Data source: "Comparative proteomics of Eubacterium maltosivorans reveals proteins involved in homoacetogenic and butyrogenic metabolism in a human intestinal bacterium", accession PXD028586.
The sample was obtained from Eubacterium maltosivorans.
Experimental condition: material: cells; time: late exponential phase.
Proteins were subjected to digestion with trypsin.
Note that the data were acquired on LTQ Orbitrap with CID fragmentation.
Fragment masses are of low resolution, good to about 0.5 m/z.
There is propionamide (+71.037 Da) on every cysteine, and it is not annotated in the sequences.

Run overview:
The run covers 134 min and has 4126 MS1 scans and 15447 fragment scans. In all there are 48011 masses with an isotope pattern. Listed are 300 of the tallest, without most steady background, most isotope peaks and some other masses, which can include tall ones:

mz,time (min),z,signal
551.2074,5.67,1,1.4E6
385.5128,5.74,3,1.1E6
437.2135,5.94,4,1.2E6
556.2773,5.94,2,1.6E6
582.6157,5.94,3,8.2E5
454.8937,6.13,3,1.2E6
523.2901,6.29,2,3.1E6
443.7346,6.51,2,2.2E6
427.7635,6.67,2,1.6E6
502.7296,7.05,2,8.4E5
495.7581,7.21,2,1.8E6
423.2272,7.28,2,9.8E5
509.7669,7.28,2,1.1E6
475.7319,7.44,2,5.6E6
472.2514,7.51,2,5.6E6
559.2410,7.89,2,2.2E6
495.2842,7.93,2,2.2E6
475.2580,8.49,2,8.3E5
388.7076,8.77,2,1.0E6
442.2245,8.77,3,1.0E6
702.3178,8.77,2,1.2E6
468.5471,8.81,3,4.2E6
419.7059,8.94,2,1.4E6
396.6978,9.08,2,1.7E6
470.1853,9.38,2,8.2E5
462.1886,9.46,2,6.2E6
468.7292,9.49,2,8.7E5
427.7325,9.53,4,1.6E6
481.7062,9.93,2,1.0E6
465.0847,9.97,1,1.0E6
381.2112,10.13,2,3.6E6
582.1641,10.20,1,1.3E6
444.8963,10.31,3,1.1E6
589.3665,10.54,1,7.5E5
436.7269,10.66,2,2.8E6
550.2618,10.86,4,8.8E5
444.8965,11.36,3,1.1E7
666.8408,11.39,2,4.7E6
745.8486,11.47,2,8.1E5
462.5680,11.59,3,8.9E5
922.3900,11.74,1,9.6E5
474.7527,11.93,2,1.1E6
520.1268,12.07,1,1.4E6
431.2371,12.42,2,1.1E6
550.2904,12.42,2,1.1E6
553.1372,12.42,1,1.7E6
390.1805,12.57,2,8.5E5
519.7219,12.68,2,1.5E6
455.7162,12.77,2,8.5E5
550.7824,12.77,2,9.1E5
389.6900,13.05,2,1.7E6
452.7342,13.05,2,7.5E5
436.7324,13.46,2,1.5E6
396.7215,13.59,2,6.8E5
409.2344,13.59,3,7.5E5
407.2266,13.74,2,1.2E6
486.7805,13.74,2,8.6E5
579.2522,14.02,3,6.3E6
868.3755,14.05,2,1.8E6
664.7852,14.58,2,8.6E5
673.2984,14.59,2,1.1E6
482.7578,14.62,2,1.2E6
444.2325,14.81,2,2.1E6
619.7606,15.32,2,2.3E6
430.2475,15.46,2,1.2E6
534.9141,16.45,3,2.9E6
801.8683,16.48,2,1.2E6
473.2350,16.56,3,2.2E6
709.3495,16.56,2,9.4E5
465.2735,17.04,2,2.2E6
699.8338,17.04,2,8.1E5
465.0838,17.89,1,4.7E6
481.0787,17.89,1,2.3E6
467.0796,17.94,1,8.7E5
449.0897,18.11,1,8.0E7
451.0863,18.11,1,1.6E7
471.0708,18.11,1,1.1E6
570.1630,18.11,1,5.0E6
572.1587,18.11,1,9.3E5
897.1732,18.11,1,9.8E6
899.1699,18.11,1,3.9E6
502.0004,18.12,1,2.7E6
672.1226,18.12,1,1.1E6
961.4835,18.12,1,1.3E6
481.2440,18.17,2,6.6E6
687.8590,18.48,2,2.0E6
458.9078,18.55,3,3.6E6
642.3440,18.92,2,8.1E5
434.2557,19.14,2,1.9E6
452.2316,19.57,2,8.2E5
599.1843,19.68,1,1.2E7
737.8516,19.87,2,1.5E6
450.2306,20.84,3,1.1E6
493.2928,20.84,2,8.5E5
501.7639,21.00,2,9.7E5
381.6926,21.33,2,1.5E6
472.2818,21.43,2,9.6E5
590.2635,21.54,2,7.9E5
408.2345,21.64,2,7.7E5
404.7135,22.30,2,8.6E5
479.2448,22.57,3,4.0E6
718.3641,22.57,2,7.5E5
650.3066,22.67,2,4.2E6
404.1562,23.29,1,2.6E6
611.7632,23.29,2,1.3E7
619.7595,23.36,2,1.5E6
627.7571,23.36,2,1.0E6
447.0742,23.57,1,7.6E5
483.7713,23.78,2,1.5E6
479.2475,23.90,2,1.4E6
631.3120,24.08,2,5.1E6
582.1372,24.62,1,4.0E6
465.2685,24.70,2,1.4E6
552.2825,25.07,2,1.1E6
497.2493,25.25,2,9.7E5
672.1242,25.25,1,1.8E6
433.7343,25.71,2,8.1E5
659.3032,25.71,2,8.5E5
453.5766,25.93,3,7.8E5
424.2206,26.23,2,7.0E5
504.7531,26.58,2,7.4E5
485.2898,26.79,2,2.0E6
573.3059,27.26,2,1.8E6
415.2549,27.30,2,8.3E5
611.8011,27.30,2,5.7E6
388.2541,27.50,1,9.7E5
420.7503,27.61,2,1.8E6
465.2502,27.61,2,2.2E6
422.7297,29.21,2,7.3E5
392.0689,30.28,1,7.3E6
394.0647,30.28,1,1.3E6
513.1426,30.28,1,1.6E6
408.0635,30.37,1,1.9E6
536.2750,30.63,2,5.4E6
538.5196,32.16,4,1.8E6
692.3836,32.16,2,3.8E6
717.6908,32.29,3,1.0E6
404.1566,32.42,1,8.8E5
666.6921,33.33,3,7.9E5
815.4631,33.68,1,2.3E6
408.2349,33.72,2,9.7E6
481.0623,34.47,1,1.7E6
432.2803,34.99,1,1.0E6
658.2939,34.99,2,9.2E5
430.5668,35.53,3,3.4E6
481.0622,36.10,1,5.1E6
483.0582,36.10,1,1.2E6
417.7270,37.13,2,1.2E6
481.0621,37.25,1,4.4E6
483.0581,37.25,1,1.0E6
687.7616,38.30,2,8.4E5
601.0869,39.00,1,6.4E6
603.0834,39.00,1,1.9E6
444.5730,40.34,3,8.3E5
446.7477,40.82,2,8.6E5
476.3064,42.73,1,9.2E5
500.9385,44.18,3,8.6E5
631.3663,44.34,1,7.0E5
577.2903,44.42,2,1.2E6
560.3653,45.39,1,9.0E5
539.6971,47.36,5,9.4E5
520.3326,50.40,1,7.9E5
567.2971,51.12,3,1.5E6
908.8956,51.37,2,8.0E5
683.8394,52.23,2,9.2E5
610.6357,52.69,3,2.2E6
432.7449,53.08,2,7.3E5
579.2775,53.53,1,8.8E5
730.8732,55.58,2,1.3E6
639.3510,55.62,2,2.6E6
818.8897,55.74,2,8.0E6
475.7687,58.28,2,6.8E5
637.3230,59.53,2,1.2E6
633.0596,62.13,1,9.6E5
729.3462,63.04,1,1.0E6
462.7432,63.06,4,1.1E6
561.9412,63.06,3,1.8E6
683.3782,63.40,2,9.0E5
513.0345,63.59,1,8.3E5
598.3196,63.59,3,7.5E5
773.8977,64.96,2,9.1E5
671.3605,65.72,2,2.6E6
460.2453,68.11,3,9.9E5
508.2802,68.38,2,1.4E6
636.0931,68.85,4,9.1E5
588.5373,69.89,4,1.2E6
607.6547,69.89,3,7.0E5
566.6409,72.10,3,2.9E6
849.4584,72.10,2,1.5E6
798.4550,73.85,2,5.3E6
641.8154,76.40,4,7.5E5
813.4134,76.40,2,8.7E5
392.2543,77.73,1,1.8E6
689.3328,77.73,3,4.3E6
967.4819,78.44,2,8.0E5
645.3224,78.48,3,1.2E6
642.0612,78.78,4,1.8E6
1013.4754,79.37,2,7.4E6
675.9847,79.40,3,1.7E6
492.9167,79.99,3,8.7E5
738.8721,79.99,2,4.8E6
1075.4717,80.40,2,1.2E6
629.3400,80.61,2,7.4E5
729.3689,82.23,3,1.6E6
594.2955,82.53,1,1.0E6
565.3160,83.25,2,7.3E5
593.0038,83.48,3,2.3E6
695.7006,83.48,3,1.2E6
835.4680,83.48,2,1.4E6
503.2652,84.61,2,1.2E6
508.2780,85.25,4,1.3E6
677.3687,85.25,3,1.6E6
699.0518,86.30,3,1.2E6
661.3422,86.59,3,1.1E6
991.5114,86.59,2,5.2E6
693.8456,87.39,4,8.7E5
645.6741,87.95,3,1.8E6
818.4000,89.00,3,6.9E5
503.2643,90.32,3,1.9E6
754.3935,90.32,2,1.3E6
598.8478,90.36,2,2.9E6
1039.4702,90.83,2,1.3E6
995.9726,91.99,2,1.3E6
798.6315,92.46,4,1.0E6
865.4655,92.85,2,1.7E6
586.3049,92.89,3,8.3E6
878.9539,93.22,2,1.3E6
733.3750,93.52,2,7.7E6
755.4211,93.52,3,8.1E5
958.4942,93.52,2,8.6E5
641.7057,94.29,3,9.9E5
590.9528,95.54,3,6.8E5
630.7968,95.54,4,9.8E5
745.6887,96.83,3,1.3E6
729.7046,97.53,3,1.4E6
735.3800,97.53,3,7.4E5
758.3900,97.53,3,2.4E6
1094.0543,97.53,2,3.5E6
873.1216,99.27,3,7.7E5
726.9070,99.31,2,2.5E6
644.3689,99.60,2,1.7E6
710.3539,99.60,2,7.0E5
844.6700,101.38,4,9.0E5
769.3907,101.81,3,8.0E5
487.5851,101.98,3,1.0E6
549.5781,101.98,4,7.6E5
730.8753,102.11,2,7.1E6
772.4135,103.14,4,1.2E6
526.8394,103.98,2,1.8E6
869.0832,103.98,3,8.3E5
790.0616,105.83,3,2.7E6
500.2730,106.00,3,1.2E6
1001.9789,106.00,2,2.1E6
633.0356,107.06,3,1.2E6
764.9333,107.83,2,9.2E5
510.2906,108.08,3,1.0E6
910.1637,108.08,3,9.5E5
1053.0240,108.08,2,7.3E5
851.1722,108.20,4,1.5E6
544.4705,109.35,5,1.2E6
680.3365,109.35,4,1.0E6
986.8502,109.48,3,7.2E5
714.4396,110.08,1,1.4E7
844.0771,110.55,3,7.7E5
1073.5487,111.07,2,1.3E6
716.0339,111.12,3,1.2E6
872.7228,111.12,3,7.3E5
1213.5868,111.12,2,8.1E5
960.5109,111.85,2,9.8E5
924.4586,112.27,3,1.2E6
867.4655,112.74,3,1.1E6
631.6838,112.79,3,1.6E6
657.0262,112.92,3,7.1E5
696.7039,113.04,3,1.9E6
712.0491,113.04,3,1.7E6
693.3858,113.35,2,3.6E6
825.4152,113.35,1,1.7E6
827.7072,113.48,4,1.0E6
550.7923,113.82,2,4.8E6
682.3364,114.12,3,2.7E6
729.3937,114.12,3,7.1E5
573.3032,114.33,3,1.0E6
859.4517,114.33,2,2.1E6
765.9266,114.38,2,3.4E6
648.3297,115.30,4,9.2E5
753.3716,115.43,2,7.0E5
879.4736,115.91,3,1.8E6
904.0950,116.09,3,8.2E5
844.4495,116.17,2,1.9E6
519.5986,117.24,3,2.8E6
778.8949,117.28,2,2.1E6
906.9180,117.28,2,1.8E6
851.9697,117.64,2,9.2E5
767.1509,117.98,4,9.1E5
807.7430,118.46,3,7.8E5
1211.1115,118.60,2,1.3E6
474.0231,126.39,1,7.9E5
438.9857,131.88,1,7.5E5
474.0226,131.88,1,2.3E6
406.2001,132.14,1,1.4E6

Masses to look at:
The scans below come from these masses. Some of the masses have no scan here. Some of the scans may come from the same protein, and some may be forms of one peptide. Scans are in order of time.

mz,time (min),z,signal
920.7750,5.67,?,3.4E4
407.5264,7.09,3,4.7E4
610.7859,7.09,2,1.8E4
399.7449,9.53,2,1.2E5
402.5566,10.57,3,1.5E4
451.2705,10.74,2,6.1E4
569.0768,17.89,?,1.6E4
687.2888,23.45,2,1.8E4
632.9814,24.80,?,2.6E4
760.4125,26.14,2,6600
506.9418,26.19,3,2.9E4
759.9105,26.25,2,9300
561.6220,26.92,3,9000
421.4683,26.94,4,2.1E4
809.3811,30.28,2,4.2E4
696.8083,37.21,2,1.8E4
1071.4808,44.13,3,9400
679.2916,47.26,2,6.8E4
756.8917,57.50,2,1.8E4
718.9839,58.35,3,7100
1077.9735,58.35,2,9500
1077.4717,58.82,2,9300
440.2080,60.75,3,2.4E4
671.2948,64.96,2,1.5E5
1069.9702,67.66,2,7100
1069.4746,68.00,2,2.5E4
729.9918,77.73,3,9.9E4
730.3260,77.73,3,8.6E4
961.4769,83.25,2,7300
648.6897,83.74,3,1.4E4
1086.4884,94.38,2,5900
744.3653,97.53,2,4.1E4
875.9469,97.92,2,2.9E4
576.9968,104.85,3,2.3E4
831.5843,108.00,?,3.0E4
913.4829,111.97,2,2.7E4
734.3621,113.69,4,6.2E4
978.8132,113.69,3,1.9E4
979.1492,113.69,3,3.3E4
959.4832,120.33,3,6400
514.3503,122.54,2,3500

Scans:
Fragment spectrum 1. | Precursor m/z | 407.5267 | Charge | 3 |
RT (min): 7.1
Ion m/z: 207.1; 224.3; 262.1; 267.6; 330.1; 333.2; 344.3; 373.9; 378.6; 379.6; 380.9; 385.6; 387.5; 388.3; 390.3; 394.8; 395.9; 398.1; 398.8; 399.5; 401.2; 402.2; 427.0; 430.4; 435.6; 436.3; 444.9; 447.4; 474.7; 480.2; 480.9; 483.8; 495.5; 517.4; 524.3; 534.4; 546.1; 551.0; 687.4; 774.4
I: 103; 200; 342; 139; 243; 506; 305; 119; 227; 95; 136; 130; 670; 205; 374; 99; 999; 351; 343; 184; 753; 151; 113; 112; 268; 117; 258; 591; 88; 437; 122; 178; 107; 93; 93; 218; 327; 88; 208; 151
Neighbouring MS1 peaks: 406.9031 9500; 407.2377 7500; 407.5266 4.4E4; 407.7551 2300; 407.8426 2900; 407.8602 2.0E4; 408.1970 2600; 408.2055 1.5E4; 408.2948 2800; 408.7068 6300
Suggested sequence: VHATDYSNASR
Confidence in the match: 99%
Fragment annotation:
ion	m/z
y2	262.1
y3	333.2
y4	447.4
y4^2+	224.3
y5	534.4
y5^2+	267.6
b5	524.3
b6	687.4
b6^2+	344.3
b7	774.4
b7^2+	387.5
b8^2+	444.9
b9^2+	480.2

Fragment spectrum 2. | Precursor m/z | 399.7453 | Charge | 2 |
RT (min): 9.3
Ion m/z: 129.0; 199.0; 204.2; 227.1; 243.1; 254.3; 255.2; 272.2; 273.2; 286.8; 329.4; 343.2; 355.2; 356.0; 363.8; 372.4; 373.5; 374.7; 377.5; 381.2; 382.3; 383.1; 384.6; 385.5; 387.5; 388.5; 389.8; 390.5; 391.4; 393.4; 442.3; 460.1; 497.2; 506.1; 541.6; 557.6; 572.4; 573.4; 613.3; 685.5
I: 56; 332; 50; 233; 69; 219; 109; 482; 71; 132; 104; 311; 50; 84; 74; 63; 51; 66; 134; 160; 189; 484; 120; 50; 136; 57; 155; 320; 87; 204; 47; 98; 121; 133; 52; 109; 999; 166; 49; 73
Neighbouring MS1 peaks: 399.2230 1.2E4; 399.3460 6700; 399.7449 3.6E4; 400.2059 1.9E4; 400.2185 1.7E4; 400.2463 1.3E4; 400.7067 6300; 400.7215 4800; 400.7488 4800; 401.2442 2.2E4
Suggested sequence: none found

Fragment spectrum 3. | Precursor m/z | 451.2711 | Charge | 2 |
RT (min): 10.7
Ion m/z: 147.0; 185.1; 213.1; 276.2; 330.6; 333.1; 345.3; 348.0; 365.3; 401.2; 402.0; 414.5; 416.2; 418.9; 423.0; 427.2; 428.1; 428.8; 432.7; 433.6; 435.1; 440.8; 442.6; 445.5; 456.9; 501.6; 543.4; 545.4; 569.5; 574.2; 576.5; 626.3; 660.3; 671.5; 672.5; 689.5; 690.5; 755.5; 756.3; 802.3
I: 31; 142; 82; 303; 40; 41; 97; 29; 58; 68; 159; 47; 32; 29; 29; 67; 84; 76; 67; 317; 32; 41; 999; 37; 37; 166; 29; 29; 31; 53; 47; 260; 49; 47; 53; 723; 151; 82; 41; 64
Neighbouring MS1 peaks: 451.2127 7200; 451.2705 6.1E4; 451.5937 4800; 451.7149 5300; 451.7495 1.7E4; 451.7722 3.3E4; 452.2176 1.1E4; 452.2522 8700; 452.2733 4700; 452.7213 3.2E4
Suggested sequence: VLDKIGEK
Confidence in the match: 99%
Fragment annotation:
ion	m/z
y1	147.0
y2	276.2
y3	333.1
y5	574.2
y6	689.5
y6^2+	345.3
y7^2+	402.0
b2	213.1
b5	569.5
b6	626.3
b7	755.5
y6-H2O	671.5
y6-NH3	672.5
a2	185.1
y4-H2O or a4	428.1
p-H2O^2+	442.6
y6 M+1	690.5
b7 M+1	756.3

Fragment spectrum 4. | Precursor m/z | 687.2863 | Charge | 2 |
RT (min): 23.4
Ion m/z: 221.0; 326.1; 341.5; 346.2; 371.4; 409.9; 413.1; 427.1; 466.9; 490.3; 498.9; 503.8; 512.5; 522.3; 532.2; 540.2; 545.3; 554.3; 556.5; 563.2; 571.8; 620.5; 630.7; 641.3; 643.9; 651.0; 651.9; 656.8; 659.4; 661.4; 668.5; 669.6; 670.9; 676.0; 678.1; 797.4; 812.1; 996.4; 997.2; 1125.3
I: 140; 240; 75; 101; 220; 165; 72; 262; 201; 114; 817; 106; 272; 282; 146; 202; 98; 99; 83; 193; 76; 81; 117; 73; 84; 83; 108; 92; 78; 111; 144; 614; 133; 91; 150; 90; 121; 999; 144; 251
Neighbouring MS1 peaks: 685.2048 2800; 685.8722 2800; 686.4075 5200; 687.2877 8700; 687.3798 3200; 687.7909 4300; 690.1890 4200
Suggested sequence: TFEPM[Oxidation]M[Oxidation]DSEVR
Confidence in the match: 90%
Fragment annotation:
ion	m/z
y4	490.3
y8	996.4
y8^2+	498.9
y9	1125.3
y9^2+	563.2
a2	221.0
p-H2O^2+	678.1
y8 M+1	997.2

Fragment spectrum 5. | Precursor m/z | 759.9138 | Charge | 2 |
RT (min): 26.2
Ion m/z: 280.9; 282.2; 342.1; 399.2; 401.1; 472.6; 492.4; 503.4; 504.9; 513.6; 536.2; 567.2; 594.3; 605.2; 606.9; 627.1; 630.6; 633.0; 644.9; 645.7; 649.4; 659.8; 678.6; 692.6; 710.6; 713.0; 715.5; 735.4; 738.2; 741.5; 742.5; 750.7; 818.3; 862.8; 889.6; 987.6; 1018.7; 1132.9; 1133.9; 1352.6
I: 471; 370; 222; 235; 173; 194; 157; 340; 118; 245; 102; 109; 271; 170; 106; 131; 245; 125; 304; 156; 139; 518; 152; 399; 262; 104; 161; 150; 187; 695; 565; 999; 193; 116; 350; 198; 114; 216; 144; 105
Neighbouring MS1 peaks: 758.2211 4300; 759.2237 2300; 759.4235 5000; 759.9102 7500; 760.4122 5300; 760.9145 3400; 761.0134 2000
Suggested sequence: VTSVDKANVLETSR
Confidence in the match: 99%
Fragment annotation:
ion	m/z
y4	492.4
y8	889.6
y10	1132.9
y10^2+	567.2
y12^2+	659.8
y13^2+	710.6
b6	630.6
y7-H2O^2+	401.1
p-H2O^2+	750.7
y10 M+1	1133.9

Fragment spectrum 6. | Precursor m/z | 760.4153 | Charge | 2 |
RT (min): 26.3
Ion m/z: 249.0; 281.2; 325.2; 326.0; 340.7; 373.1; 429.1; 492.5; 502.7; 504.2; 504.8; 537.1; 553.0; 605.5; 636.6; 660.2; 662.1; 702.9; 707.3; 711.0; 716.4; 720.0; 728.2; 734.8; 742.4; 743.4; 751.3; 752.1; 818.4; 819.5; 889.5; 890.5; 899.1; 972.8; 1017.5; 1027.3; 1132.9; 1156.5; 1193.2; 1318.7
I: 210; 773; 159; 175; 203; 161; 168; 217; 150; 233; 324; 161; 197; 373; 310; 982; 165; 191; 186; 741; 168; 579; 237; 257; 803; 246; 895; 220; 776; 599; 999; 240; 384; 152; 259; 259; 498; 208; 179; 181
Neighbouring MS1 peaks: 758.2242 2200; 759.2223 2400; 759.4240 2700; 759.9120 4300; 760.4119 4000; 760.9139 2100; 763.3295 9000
Suggested sequence: VTSVDKANVLETSR at M+1
Confidence in the match: 99%
Fragment annotation:
ion	m/z
y4	492.5
y5	605.5
y7	818.4
y8	889.5
y9	1017.5
y10	1132.9
y12	1318.7
y12^2+	660.2
b11	1156.5
p-H2O^2+	751.3
y8 M+1	890.5

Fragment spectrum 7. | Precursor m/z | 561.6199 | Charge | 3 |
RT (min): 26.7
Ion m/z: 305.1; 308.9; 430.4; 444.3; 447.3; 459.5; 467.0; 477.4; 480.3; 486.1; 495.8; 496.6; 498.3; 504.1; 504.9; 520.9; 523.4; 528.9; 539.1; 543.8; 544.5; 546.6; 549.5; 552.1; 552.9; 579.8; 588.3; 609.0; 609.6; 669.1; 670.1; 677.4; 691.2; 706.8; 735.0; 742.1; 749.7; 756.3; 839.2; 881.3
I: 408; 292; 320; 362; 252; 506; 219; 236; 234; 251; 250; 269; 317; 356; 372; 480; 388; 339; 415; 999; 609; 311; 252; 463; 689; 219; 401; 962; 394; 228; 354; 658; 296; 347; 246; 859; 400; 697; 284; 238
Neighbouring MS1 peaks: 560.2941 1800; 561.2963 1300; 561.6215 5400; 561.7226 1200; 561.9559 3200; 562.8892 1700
Suggested sequence: VTEHPEGMTIEGVKR
Confidence in the match: 99%
Fragment annotation:
ion	m/z
y4	459.5
y5	588.3
y9^2+	495.8
y11^2+	609.0
y12^2+	677.4
y13^2+	742.1
y14^3+	528.9
b8	881.3
b13^2+	691.2
b4 or y8^2+	467.0

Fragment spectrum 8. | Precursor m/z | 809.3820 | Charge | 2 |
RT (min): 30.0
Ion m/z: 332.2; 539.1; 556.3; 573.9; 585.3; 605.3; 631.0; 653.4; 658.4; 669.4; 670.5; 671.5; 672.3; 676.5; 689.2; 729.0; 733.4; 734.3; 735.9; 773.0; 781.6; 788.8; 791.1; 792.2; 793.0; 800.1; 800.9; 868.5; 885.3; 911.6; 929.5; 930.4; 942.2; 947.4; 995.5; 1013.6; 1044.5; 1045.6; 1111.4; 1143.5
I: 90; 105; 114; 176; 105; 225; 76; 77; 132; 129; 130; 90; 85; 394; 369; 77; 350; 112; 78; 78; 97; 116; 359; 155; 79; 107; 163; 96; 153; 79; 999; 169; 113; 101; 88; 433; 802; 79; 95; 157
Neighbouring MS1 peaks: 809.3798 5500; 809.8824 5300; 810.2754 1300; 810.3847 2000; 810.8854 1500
Suggested sequence: ANDSSVDPVGACVGQK
Confidence in the match: 90%
Fragment annotation:
ion	m/z
y3	332.2
y5	605.3
y6	676.5
y7	733.4
y9	929.5
y10	1044.5
y11	1143.5
b7	689.2
b9	885.3
b10	942.2
b11	1013.6
y6-H2O	658.4
y9-H2O	911.6
b6-H2O	556.3
b11-H2O	995.5
y7 M+1	734.3
y9 M+1	930.4
y10 M+1	1045.6

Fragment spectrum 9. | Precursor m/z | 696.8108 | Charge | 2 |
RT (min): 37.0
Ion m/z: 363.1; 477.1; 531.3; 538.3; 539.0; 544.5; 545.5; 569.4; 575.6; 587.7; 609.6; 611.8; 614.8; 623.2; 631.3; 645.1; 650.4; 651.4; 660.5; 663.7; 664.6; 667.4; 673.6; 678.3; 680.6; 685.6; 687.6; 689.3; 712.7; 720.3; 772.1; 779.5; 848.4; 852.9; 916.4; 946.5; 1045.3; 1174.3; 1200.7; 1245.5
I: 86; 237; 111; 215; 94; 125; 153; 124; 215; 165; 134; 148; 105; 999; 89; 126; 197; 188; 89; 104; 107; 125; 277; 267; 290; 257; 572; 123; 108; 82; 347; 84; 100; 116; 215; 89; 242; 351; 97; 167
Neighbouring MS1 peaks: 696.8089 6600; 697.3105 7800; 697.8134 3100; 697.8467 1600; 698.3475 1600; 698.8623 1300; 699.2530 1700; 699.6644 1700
Suggested sequence: AVECAKGWEEAE
Confidence in the match: 99%
Fragment annotation:
ion	m/z
y4	477.1
y6	720.3
y7	848.4
y10^2+	611.8
b8	916.4
b9	1045.3
b10	1174.3
b11	1245.5
b11^2+	623.2
p-H2O^2+	687.6

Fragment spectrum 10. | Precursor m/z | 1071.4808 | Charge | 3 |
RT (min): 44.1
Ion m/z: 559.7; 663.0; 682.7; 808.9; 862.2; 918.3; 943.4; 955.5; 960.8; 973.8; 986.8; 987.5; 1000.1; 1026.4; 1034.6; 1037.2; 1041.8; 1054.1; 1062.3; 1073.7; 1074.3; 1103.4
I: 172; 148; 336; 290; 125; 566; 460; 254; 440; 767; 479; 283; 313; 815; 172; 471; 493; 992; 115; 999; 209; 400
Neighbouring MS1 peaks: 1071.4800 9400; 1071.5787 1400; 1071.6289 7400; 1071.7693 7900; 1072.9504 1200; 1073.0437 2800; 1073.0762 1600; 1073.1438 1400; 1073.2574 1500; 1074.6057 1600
Suggested sequence: no confident match

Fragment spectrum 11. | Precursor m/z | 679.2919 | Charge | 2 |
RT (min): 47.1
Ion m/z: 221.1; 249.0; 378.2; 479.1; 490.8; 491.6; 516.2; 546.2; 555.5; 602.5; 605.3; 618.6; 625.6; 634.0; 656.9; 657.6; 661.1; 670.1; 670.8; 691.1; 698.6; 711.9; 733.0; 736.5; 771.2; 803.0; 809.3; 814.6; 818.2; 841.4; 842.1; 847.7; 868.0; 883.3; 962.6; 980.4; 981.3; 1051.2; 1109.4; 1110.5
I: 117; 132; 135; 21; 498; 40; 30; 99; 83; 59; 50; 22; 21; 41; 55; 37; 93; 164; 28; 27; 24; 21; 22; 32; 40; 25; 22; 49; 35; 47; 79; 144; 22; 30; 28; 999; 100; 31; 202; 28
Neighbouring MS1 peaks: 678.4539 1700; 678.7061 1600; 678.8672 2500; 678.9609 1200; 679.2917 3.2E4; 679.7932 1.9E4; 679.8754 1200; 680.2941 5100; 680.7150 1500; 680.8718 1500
Relative to scan 4, this peptide measures about 15.99 Da lighter. Moved by the same mass, divided by the ion's charge: scan 4's y8 to 980.4, y8^2+ to 490.8, y9 to 1109.4, y9^2+ to 555.5.
Suggested sequence: TFEPM[Oxidation]MDSEVR
Confidence in the match: 75%
Also possible: TFEPMM[Oxidation]DSEVR, probability 20%
The peaks do not settle the modification site.
Fragment annotation (first sequence):
ion	m/z
y5	605.3
y6	736.5
y7	883.3
y8	980.4
y8^2+	490.8
y9	1109.4
y9^2+	555.5
b2	249.0
b3	378.2
y8-H2O	962.6
y9-H2O^2+	546.2
a2	221.1
p-H2O^2+	670.1
y8 M+1	981.3
y9 M+1	1110.5

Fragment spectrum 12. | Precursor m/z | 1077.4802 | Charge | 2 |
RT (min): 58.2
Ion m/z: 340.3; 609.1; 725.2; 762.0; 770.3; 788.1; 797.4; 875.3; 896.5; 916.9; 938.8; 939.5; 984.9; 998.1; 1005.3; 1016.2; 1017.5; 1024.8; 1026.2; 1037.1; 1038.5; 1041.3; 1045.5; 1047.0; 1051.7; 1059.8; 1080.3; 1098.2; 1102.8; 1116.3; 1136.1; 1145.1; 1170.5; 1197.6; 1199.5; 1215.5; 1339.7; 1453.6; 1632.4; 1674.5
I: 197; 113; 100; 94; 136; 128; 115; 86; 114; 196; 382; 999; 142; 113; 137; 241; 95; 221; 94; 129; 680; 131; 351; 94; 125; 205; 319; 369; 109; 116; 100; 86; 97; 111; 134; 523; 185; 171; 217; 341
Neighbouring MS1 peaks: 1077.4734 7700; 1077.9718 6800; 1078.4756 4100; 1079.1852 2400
Suggested sequence: TGDIANENSDVVGCVEM[Oxidation]GEK
Confidence in the match: 90%
Fragment annotation:
ion	m/z
y5	609.1
y8	939.5
y9	1038.5
y12	1339.7
y13	1453.6
b10	1017.5
b11	1116.3
b12	1215.5
b16	1674.5
b8-H2O	797.4
b12-H2O	1197.6

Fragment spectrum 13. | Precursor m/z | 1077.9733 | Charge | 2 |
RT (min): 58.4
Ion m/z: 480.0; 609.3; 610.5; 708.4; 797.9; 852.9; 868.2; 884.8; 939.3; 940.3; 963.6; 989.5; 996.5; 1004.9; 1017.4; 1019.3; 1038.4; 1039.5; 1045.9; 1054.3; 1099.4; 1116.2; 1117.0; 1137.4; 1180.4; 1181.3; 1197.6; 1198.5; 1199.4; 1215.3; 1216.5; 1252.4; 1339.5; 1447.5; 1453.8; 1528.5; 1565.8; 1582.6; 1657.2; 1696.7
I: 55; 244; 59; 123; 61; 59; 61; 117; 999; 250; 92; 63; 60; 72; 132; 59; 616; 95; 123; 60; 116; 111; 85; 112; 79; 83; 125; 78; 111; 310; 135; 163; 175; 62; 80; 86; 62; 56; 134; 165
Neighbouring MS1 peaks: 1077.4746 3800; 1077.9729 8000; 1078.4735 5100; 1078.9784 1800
Suggested sequence: TGDIANENSDVVGCVEM[Oxidation]GEK at M+1
Confidence in the match: 98%
Fragment annotation:
ion	m/z
y4	480.0
y5	609.3
y6	708.4
y8	939.3
y9	1038.4
y10	1137.4
y11	1252.4
y12	1339.5
y13	1453.8
y14	1582.6
y15	1696.7
y16^2+	884.8
b10	1017.4
b11	1116.2
b12	1215.3
b11-NH3	1099.4
b12-H2O	1197.6
b15-NH3	1528.5
y5 M+1	610.5
y8 M+1	940.3
y9 M+1	1039.5
b11 M+1	1117.0

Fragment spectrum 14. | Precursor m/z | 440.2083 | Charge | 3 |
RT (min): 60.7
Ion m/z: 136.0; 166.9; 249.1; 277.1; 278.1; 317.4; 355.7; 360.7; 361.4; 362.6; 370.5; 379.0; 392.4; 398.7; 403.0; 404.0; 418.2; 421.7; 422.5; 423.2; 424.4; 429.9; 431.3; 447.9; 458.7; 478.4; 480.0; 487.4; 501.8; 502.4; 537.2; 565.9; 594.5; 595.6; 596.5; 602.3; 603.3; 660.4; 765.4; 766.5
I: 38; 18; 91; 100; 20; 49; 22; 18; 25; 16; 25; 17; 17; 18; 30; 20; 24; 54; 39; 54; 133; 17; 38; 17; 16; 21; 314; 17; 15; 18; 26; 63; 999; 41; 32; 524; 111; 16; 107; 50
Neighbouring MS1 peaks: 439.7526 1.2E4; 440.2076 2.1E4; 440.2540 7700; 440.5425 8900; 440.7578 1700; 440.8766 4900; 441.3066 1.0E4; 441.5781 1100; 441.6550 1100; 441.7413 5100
Suggested sequence: MGGDIHEFDLGK
Confidence in the match: 99%
Fragment annotation:
ion	m/z
y3	317.4
y7^2+	423.2
y8^2+	480.0
y9^2+	537.2
y10^2+	565.9
y11^2+	594.5

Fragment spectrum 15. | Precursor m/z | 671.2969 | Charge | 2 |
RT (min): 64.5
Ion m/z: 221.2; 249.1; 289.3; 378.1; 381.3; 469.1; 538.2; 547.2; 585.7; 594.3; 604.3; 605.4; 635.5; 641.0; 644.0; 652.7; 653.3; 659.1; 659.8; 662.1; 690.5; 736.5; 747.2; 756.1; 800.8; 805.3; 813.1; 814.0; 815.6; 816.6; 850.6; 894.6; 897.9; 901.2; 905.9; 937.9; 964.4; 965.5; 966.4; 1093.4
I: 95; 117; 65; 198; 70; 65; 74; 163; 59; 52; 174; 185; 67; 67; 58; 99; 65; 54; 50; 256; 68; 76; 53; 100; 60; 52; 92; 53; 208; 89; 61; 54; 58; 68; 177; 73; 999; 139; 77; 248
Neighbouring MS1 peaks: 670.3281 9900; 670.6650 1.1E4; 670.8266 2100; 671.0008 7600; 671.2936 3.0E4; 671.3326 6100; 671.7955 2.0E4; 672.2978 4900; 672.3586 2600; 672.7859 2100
Relative to scan 4, the neutral mass is about 31.98 Da lighter. Shifted by that mass, divided by the ion's charge: that scan's y8 to 964.4, y9 to 1093.4, y9^2+ to 547.2.
Suggested sequence: TFEPMMDSEVR
Confidence in the match: 90%
Fragment annotation:
ion	m/z
y5	605.4
y6	736.5
y8	964.4
y9	1093.4
y9^2+	547.2
b2	249.1
b3	378.1
y9-H2O^2+	538.2
a2	221.2
p-H2O^2+	662.1
y8 M+1	965.5

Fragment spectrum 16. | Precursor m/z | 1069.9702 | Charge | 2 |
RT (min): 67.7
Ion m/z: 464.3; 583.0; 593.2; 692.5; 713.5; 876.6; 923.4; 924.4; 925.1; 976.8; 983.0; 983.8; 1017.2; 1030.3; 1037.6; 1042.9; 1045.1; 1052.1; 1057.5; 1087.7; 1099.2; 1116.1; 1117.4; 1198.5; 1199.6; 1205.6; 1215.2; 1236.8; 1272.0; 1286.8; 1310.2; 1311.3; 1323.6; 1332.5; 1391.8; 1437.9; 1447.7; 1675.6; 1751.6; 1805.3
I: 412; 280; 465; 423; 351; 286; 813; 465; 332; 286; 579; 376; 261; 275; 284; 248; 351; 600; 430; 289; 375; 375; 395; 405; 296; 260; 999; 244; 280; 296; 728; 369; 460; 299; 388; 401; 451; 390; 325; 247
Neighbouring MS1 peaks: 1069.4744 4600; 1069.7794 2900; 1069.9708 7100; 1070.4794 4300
Suggested sequence: TGDIANENSDVVGCVEMGEK at M+1
Confidence in the match: 55%
Also possible: TGDIAN[Deamidated]ENSDVVGCVEMGEK, probability 35%; TGDIANEN[Deamidated]SDVVGCVEMGEK, probability 10%
Either deamidation, or the instrument picked a heavier isotope.
Fragment annotation (first sequence):
ion	m/z
y4	464.3
y5	593.2
y6	692.5
y8	923.4
y12	1323.6
y13	1437.9
y16	1751.6
y16^2+	876.6
b10	1017.2
y8 M+1	924.4

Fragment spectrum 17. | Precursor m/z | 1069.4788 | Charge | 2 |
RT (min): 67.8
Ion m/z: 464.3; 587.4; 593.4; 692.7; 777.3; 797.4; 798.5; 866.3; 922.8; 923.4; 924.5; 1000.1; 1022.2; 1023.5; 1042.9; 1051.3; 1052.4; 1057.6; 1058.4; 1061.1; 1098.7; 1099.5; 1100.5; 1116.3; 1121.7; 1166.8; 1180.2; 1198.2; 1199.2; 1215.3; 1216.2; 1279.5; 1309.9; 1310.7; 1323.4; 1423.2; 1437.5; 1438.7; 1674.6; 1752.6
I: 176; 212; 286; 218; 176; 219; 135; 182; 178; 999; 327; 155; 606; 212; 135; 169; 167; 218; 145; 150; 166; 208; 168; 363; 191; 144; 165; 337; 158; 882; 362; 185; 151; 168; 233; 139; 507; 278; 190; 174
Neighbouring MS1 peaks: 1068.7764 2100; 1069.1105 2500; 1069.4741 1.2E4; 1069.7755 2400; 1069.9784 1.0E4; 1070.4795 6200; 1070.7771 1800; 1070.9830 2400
Against scan 12, the neutral mass is about 16.00 Da lighter. Shared peaks include that scan's b11, b12 and b16. Shifted by that mass: that scan's y8 to 923.4, y9 to 1022.2, y12 to 1323.4, y13 to 1437.5.
Suggested sequence: TGDIANENSDVVGCVEMGEK
Confidence in the match: 90%
Fragment annotation:
ion	m/z
y4	464.3
y7	866.3
y8	923.4
y9	1022.2
y10	1121.7
y12	1323.4
y13	1437.5
b11	1116.3
b12	1215.3
b16	1674.6
b8-H2O	797.4
b8-H2O M+1	798.5
y8 M+1	924.5
b12 M+1	1216.2
y13 M+1	1438.7

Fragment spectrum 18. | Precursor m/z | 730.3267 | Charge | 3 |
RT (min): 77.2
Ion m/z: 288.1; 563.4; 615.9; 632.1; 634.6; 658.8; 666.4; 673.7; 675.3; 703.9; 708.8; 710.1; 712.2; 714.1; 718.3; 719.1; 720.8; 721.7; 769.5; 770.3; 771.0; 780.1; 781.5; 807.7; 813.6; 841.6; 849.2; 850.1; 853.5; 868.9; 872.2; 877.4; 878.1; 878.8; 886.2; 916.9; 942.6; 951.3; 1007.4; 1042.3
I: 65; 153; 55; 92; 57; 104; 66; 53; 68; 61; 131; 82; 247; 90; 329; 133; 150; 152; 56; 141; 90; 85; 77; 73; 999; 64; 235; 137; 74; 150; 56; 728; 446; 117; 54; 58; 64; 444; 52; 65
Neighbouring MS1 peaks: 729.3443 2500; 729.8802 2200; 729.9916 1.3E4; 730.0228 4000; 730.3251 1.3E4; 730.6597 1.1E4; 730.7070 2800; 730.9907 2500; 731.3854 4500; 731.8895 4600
Suggested sequence: DGDFGASDLM[Oxidation]NYTRPEVER at M+1
Confidence in the match: 99%
Fragment annotation:
ion	m/z
y12^2+	770.3
y13^2+	813.6
y14^2+	849.2
y15^2+	877.4
y16^2+	951.3
y16^3+	634.6
b3	288.1
b6	563.4

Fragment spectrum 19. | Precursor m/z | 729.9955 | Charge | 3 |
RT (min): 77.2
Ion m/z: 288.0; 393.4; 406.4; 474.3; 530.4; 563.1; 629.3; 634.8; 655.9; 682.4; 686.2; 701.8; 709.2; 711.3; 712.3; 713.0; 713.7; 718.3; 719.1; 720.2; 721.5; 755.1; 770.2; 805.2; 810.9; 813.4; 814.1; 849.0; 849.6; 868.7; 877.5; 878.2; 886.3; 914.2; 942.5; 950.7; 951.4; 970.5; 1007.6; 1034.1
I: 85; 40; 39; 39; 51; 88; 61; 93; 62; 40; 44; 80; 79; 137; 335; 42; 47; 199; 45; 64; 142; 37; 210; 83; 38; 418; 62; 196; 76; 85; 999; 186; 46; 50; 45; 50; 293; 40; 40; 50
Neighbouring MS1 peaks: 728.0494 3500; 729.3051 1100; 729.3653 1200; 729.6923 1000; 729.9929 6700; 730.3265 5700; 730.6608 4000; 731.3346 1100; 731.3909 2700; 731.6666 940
Suggested sequence: DGDFGASDLM[Oxidation]NYTRPEVER
Confidence in the match: 99%
Fragment annotation:
ion	m/z
y5	629.3
y7	886.3
y10^2+	655.9
y11^2+	712.3
y12^2+	770.2
y13^2+	813.4
y14^2+	849.0
y15^2+	877.5
y16^2+	951.4
b3	288.0
b6	563.1
b9	878.2
b18^2+	1007.6

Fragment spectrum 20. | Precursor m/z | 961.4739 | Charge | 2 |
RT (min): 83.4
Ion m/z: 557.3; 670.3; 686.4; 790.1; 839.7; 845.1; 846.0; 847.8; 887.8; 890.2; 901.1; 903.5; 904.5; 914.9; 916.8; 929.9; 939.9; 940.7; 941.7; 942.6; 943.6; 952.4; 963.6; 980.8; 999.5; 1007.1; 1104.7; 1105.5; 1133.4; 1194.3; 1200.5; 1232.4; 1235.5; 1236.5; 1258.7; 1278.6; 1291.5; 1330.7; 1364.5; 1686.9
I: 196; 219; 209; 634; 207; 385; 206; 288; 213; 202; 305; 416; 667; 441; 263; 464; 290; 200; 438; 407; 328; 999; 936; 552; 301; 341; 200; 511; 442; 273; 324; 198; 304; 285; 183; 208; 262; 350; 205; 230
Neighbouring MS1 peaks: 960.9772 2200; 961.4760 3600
Suggested sequence: NITDLEMAAQDKEMIAK at M+1
Confidence in the match: 45%
Also possible: NITDLEMAAQ[Deamidated]DKEMIAK, probability 5%
Either deamidation, or the instrument picked a heavier isotope.
Fragment annotation (first sequence):
ion	m/z
y10	1104.7
y11	1235.5
y12	1364.5
y15^2+	847.8
b5	557.3
b6	686.4
b12	1330.7
b16^2+	887.8
b15-NH3	1686.9
y11 M+1	1236.5

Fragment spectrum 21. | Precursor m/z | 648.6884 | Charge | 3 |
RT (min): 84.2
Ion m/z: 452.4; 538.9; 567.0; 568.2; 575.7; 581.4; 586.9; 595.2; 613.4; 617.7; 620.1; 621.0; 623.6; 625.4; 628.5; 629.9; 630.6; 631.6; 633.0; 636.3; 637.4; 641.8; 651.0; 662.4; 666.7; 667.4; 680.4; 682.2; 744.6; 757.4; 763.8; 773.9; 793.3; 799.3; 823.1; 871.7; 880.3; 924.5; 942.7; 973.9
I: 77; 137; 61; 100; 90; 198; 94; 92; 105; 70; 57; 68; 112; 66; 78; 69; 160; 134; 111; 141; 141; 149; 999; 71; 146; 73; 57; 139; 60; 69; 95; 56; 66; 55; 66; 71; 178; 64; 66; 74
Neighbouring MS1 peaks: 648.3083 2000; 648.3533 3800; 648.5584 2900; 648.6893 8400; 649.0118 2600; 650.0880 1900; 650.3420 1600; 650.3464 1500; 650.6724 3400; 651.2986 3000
Suggested sequence: IAVIKGDGIGPEIVEASM[Oxidation]K at M+1
Confidence in the match: 99%
Fragment annotation:
ion	m/z
y4	452.4
y5	581.4
y7	793.3
y10^2+	538.9
y11^2+	595.2
y15^2+	773.9
y17^2+	880.3
b10	924.5
b12^2+	575.7
b14^2+	682.2
y6-H2O	662.4
b13-H2O^2+ or y12^2+	623.6

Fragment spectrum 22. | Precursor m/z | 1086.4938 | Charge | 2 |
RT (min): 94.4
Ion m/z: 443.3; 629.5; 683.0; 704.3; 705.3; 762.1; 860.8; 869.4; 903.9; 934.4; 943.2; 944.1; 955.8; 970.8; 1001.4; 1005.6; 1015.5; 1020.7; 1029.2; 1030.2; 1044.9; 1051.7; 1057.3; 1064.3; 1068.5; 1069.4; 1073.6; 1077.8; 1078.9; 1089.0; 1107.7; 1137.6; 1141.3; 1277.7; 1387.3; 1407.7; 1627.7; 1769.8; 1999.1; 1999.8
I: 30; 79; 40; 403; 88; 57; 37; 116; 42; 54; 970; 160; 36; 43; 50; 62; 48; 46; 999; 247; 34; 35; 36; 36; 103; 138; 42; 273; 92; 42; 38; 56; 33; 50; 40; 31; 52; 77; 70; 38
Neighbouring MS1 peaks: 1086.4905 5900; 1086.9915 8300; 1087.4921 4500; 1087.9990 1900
Against scan 19, the neutral mass is about 15.99 Da lighter. Recurring here: scan 19's y5. Moved by the same mass, divided by the ion's charge: scan 19's y11^2+ to 704.3, y12^2+ to 762.1, y16^2+ to 943.2.
Suggested sequence: DGDFGASDLMNYTRPEVER
Confidence in the match: 99%
Fragment annotation:
ion	m/z
y5	629.5
y11	1407.7
y11^2+	704.3
y12^2+	762.1
y16^2+	943.2
y17	1999.8
y18^2+	1029.2
b13	1387.3
b16	1769.8
y10-NH3	1277.7
y15^2+ or y7-NH3	869.4
p-H2O^2+	1077.8

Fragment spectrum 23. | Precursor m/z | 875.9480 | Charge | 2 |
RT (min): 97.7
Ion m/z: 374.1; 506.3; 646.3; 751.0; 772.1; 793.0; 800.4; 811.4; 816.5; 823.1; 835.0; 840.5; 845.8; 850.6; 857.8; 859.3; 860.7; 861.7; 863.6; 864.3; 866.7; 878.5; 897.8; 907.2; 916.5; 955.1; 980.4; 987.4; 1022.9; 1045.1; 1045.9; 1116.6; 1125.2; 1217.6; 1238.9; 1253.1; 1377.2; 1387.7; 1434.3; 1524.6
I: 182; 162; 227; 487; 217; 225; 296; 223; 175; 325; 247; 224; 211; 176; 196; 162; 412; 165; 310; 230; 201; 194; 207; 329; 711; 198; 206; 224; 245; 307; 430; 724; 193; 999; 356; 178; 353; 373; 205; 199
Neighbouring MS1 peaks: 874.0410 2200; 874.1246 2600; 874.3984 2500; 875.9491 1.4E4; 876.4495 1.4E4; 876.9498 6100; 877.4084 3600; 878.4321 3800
Suggested sequence: YSLGLTAEADNIEGAVK
Confidence in the match: 99%
Fragment annotation:
ion	m/z
y4	374.1
y9	916.5
y11	1116.6
y12	1217.6
y14	1387.7
y15^2+	751.0
a5	506.3
a9	878.5

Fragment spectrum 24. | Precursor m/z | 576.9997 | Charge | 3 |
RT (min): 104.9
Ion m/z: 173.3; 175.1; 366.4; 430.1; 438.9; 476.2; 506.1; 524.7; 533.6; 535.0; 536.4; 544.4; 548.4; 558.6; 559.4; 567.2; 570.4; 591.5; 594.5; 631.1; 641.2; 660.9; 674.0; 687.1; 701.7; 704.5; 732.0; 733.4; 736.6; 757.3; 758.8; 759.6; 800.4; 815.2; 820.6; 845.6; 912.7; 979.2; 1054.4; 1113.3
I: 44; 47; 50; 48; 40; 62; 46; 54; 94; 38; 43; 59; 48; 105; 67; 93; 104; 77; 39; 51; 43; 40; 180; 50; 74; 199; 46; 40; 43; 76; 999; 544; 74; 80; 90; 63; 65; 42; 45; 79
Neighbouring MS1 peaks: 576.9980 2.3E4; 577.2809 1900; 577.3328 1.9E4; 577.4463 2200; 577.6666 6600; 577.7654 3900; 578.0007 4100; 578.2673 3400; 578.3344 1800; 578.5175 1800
Suggested sequence: VIGLSEAEATAAIDKLK
Confidence in the match: 55%
Fragment annotation:
ion	m/z
y6	687.1
y8^2+	430.1
y13^2+	674.0
y15^2+	758.8
y16^2+	815.2
b12	1113.3

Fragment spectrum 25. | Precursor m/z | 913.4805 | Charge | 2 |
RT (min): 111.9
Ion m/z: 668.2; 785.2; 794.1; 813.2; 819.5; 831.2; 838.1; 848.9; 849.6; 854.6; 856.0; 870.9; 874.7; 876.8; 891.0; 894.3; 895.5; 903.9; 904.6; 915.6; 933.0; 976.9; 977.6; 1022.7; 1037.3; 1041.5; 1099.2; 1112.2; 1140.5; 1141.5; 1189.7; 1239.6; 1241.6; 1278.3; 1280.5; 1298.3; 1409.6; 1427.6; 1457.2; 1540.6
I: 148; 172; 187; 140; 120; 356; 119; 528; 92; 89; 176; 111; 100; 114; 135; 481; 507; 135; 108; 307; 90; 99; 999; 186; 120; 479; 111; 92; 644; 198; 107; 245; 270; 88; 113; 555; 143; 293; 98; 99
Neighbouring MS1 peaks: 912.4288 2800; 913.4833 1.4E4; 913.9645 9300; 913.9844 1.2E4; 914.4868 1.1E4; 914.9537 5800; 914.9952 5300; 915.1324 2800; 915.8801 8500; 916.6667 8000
Suggested sequence: EGVIEGTYPSIFTVSVK
Confidence in the match: 90%
Fragment annotation:
ion	m/z
y9	977.6
y10	1140.5
y11	1241.6
y12	1298.3
y13	1427.6
y14	1540.6
y16^2+	848.9
y13-H2O	1409.6
b7-H2O	668.2
b8-H2O	831.2
p-H2O^2+	904.6
y10 M+1	1141.5

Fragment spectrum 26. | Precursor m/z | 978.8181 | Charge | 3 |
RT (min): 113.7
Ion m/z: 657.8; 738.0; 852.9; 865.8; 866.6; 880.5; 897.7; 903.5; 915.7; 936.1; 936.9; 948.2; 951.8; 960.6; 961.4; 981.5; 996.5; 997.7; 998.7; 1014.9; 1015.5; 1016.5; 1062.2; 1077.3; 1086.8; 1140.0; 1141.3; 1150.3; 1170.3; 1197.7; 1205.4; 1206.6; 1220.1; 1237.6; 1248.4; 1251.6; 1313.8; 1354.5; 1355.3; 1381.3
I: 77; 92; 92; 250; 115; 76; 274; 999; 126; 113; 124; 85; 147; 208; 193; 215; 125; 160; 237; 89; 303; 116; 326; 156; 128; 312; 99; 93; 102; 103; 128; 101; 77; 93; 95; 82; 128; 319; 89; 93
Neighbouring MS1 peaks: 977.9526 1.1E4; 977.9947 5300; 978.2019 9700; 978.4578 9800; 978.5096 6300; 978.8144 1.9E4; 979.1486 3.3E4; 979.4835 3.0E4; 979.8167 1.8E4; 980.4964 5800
Suggested sequence: KVPDTN[Deamidated]GVYMVPAFTGLGAPHWDAYAR
Confidence in the match: 85%
Fragment annotation:
ion	m/z
y8	1015.5
y9	1086.8
y12	1313.8
y12^2+	657.8
y16^2+	865.8
y19^2+	1062.2
y21^2+	1140.0
y22^2+	1197.7
y23^2+	1248.4
y25^2+	1354.5
y25^3+	903.5
b19^2+	960.6
b19-H2O^2+	951.8
b23-NH3^2+	1220.1
y8 M+1	1016.5

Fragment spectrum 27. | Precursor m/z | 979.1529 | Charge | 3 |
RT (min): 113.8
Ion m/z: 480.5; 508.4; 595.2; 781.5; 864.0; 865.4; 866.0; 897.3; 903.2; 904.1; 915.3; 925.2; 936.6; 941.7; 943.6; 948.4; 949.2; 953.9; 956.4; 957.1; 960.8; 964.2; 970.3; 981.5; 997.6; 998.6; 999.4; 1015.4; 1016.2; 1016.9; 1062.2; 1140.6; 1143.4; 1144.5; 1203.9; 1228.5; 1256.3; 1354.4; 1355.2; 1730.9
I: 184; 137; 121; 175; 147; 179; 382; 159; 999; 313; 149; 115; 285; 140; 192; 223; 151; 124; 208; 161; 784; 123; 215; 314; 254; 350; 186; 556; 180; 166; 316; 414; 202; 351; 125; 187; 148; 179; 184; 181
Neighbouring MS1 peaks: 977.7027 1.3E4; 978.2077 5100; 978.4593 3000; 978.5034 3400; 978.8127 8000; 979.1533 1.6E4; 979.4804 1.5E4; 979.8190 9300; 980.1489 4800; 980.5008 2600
Suggested sequence: KVPDTN[Deamidated]GVYMVPAFTGLGAPHWDAYAR at M+1
Confidence in the match: 85%
Fragment annotation:
ion	m/z
y5	595.2
y8	1015.4
y8^2+	508.4
y10	1143.4
y11	1256.3
y16^2+	865.4
y19^2+	1062.2
y25^2+	1354.4
y25^3+	903.2
b18^2+	925.2
b19^2+	960.8
b23^2+	1228.5
y14^2+ or y6	781.5
b25^3+ or y25-H2O^3+	897.3
y8 M+1	1016.2

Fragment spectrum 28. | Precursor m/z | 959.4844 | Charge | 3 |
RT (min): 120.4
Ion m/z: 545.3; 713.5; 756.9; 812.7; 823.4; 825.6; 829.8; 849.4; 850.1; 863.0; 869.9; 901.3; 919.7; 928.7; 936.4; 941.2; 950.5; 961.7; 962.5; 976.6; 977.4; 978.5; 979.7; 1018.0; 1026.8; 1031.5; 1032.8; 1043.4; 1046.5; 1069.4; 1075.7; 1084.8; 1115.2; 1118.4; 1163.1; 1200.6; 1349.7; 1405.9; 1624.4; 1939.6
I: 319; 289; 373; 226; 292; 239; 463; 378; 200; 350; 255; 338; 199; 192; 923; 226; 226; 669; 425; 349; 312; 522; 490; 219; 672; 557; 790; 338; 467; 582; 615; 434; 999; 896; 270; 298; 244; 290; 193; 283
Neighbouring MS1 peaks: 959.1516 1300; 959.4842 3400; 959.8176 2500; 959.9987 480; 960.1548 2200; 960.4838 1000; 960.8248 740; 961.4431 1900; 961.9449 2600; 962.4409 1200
Suggested sequence: AVQMGGPSGGCVPAELVDTVIDYPSITK at M+1
Confidence in the match: 90%
Fragment annotation:
ion	m/z
y5	545.3
y7	823.4
y8	936.4
y19^2+	1046.5
y21^2+	1118.4
b17^2+	812.7
b20	1939.6
b21^2+	1026.8
b22^2+	1084.8
b20-H2O^2+	961.7
b22-H2O^2+	1075.7
y18^2+ or b21-H2O^2+	1018.0

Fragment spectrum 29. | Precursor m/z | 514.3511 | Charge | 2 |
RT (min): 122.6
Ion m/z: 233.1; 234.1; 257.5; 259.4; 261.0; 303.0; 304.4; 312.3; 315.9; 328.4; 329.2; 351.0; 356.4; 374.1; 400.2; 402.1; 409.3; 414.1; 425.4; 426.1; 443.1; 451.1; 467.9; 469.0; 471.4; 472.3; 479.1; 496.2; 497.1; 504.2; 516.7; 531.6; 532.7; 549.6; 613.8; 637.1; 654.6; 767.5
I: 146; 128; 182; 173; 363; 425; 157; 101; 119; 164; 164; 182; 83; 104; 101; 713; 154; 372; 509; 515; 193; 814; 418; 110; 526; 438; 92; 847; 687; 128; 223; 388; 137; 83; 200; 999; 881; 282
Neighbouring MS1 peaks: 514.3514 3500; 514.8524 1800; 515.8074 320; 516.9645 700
Suggested sequence: FIIPLLALK
Confidence in the match: 85%
Fragment annotation:
ion	m/z
y6	654.6
y7	767.5
b2	261.0
b3	374.1
b4	471.4
b3-H2O	356.4
a2	233.1

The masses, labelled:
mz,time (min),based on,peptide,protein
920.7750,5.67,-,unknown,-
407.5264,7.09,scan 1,VHATDYSNASR,glpK
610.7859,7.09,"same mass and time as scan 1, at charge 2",VHATDYSNASR,glpK
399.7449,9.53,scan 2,unknown,-
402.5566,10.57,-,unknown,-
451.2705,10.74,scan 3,VLDKIGEK,leuB
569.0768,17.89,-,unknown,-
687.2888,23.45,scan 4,TFEPM[Oxidation]M[Oxidation]DSEVR,glpK
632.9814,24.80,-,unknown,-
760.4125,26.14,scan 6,VTSVDKANVLETSR at M+1,leuB
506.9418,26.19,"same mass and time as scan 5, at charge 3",VTSVDKANVLETSR,leuB
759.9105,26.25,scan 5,VTSVDKANVLETSR,leuB
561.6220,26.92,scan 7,VTEHPEGMTIEGVKR,aroA
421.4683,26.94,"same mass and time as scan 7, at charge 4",VTEHPEGMTIEGVKR,aroA
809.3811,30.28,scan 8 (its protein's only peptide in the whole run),ANDSSVDPVGACVGQK,nusA (rests on one peptide)
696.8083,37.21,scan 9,AVECAKGWEEAE,glpK
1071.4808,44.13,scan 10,unknown,-
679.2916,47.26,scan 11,TFEPM[Oxidation]MDSEVR (site uncertain),glpK
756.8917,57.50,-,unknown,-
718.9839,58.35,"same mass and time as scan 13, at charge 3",TGDIANENSDVVGCVEM[Oxidation]GEK at M+1,leuB
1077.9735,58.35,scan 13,TGDIANENSDVVGCVEM[Oxidation]GEK at M+1,leuB
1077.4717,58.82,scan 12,TGDIANENSDVVGCVEM[Oxidation]GEK,leuB
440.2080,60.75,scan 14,MGGDIHEFDLGK,aroA
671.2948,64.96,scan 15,TFEPMMDSEVR,glpK
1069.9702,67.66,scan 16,TGDIANENSDVVGCVEMGEK at M+1 (uncertain),leuB
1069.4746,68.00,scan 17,TGDIANENSDVVGCVEMGEK,leuB
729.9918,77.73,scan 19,DGDFGASDLM[Oxidation]NYTRPEVER,leuB
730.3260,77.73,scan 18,DGDFGASDLM[Oxidation]NYTRPEVER at M+1,leuB
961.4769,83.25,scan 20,NITDLEMAAQDKEMIAK at M+1 (only a guess),"NADH-quinone oxidoreductase subunit NuoF (A0A4P9C6A1), if the peptide is right"
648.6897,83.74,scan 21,IAVIKGDGIGPEIVEASM[Oxidation]K at M+1,leuB
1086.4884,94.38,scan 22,DGDFGASDLMNYTRPEVER,leuB
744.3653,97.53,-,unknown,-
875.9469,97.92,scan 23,YSLGLTAEADNIEGAVK,leuB
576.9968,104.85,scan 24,VIGLSEAEATAAIDKLK (uncertain),"pknB, if the peptide is right"
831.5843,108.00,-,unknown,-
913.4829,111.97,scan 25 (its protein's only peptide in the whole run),EGVIEGTYPSIFTVSVK,ABC transporter permease (A0A4V1GMB0) (rests on one peptide)
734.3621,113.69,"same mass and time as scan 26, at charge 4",KVPDTN[Deamidated]GVYMVPAFTGLGAPHWDAYAR,glpK
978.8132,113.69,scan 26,KVPDTN[Deamidated]GVYMVPAFTGLGAPHWDAYAR,glpK
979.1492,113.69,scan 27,KVPDTN[Deamidated]GVYMVPAFTGLGAPHWDAYAR at M+1,glpK
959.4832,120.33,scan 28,AVQMGGPSGGCVPAELVDTVIDYPSITK at M+1,NADH-quinone oxidoreductase subunit NuoF (A0A4P9C6A1)
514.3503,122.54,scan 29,FIIPLLALK,aroA

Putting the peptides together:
- Scans 1, 4, 9, 11, 15, 26 and 27: 4 peptides of Glycerol kinase (glpK, A0A4P9C9B7). These scans cover residues 179-189, 333-359, 467-477 and 487-498 of its 498 residues.
- Scans 3, 5, 6, 12, 13, 16, 17, 18, 19, 21, 22 and 23: 6 peptides of 3-isopropylmalate dehydrogenase (leuB, A0A4P9C698). These scans cover residues 5-31, 149-167, 183-196, 304-320 and 329-348 of its 353 residues.
- Scans 7, 14 and 29: 3 peptides of 3-phosphoshikimate 1-carboxyvinyltransferase (aroA, A0A4P9CBH4). These scans cover residues 101-109, 357-371 and 422-433 of its 433 residues.